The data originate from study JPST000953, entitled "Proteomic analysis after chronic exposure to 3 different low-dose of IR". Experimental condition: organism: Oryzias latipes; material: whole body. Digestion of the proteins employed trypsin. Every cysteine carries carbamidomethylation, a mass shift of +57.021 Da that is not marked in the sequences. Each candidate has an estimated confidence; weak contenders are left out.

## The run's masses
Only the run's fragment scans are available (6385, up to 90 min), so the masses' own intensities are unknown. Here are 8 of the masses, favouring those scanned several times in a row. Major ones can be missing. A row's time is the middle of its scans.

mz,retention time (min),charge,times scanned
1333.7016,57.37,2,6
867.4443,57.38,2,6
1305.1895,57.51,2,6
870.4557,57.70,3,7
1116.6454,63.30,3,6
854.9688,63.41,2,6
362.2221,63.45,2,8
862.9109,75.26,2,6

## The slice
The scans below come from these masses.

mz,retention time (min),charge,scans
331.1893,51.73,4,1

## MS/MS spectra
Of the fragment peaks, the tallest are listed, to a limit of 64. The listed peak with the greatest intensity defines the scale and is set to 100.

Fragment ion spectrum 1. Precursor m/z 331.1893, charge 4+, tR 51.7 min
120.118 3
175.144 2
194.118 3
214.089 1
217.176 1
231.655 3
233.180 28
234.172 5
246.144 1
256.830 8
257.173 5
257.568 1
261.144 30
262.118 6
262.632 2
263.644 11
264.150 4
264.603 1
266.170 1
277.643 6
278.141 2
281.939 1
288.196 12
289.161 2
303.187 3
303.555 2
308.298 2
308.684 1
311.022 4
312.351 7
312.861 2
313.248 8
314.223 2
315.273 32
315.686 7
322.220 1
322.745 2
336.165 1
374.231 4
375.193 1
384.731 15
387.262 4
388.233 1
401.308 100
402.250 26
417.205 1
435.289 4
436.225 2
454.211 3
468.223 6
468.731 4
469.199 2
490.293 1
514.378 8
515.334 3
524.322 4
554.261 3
Interpretation: M[+15.9949]RLHPFHVIR (90%)
Peak identities: 256.830 y6(3+); 277.643 b4(2+); 278.141 b4(2+) 13C; 288.196 y2; 384.731 y6(2+); 387.262 y3; 417.205 b3; 468.223 b7(2+); 468.731 b7(2+) 13C; 524.322 y4; 554.261 b4

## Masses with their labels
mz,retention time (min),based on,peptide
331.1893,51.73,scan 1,M[+15.9949]RLHPFHVIR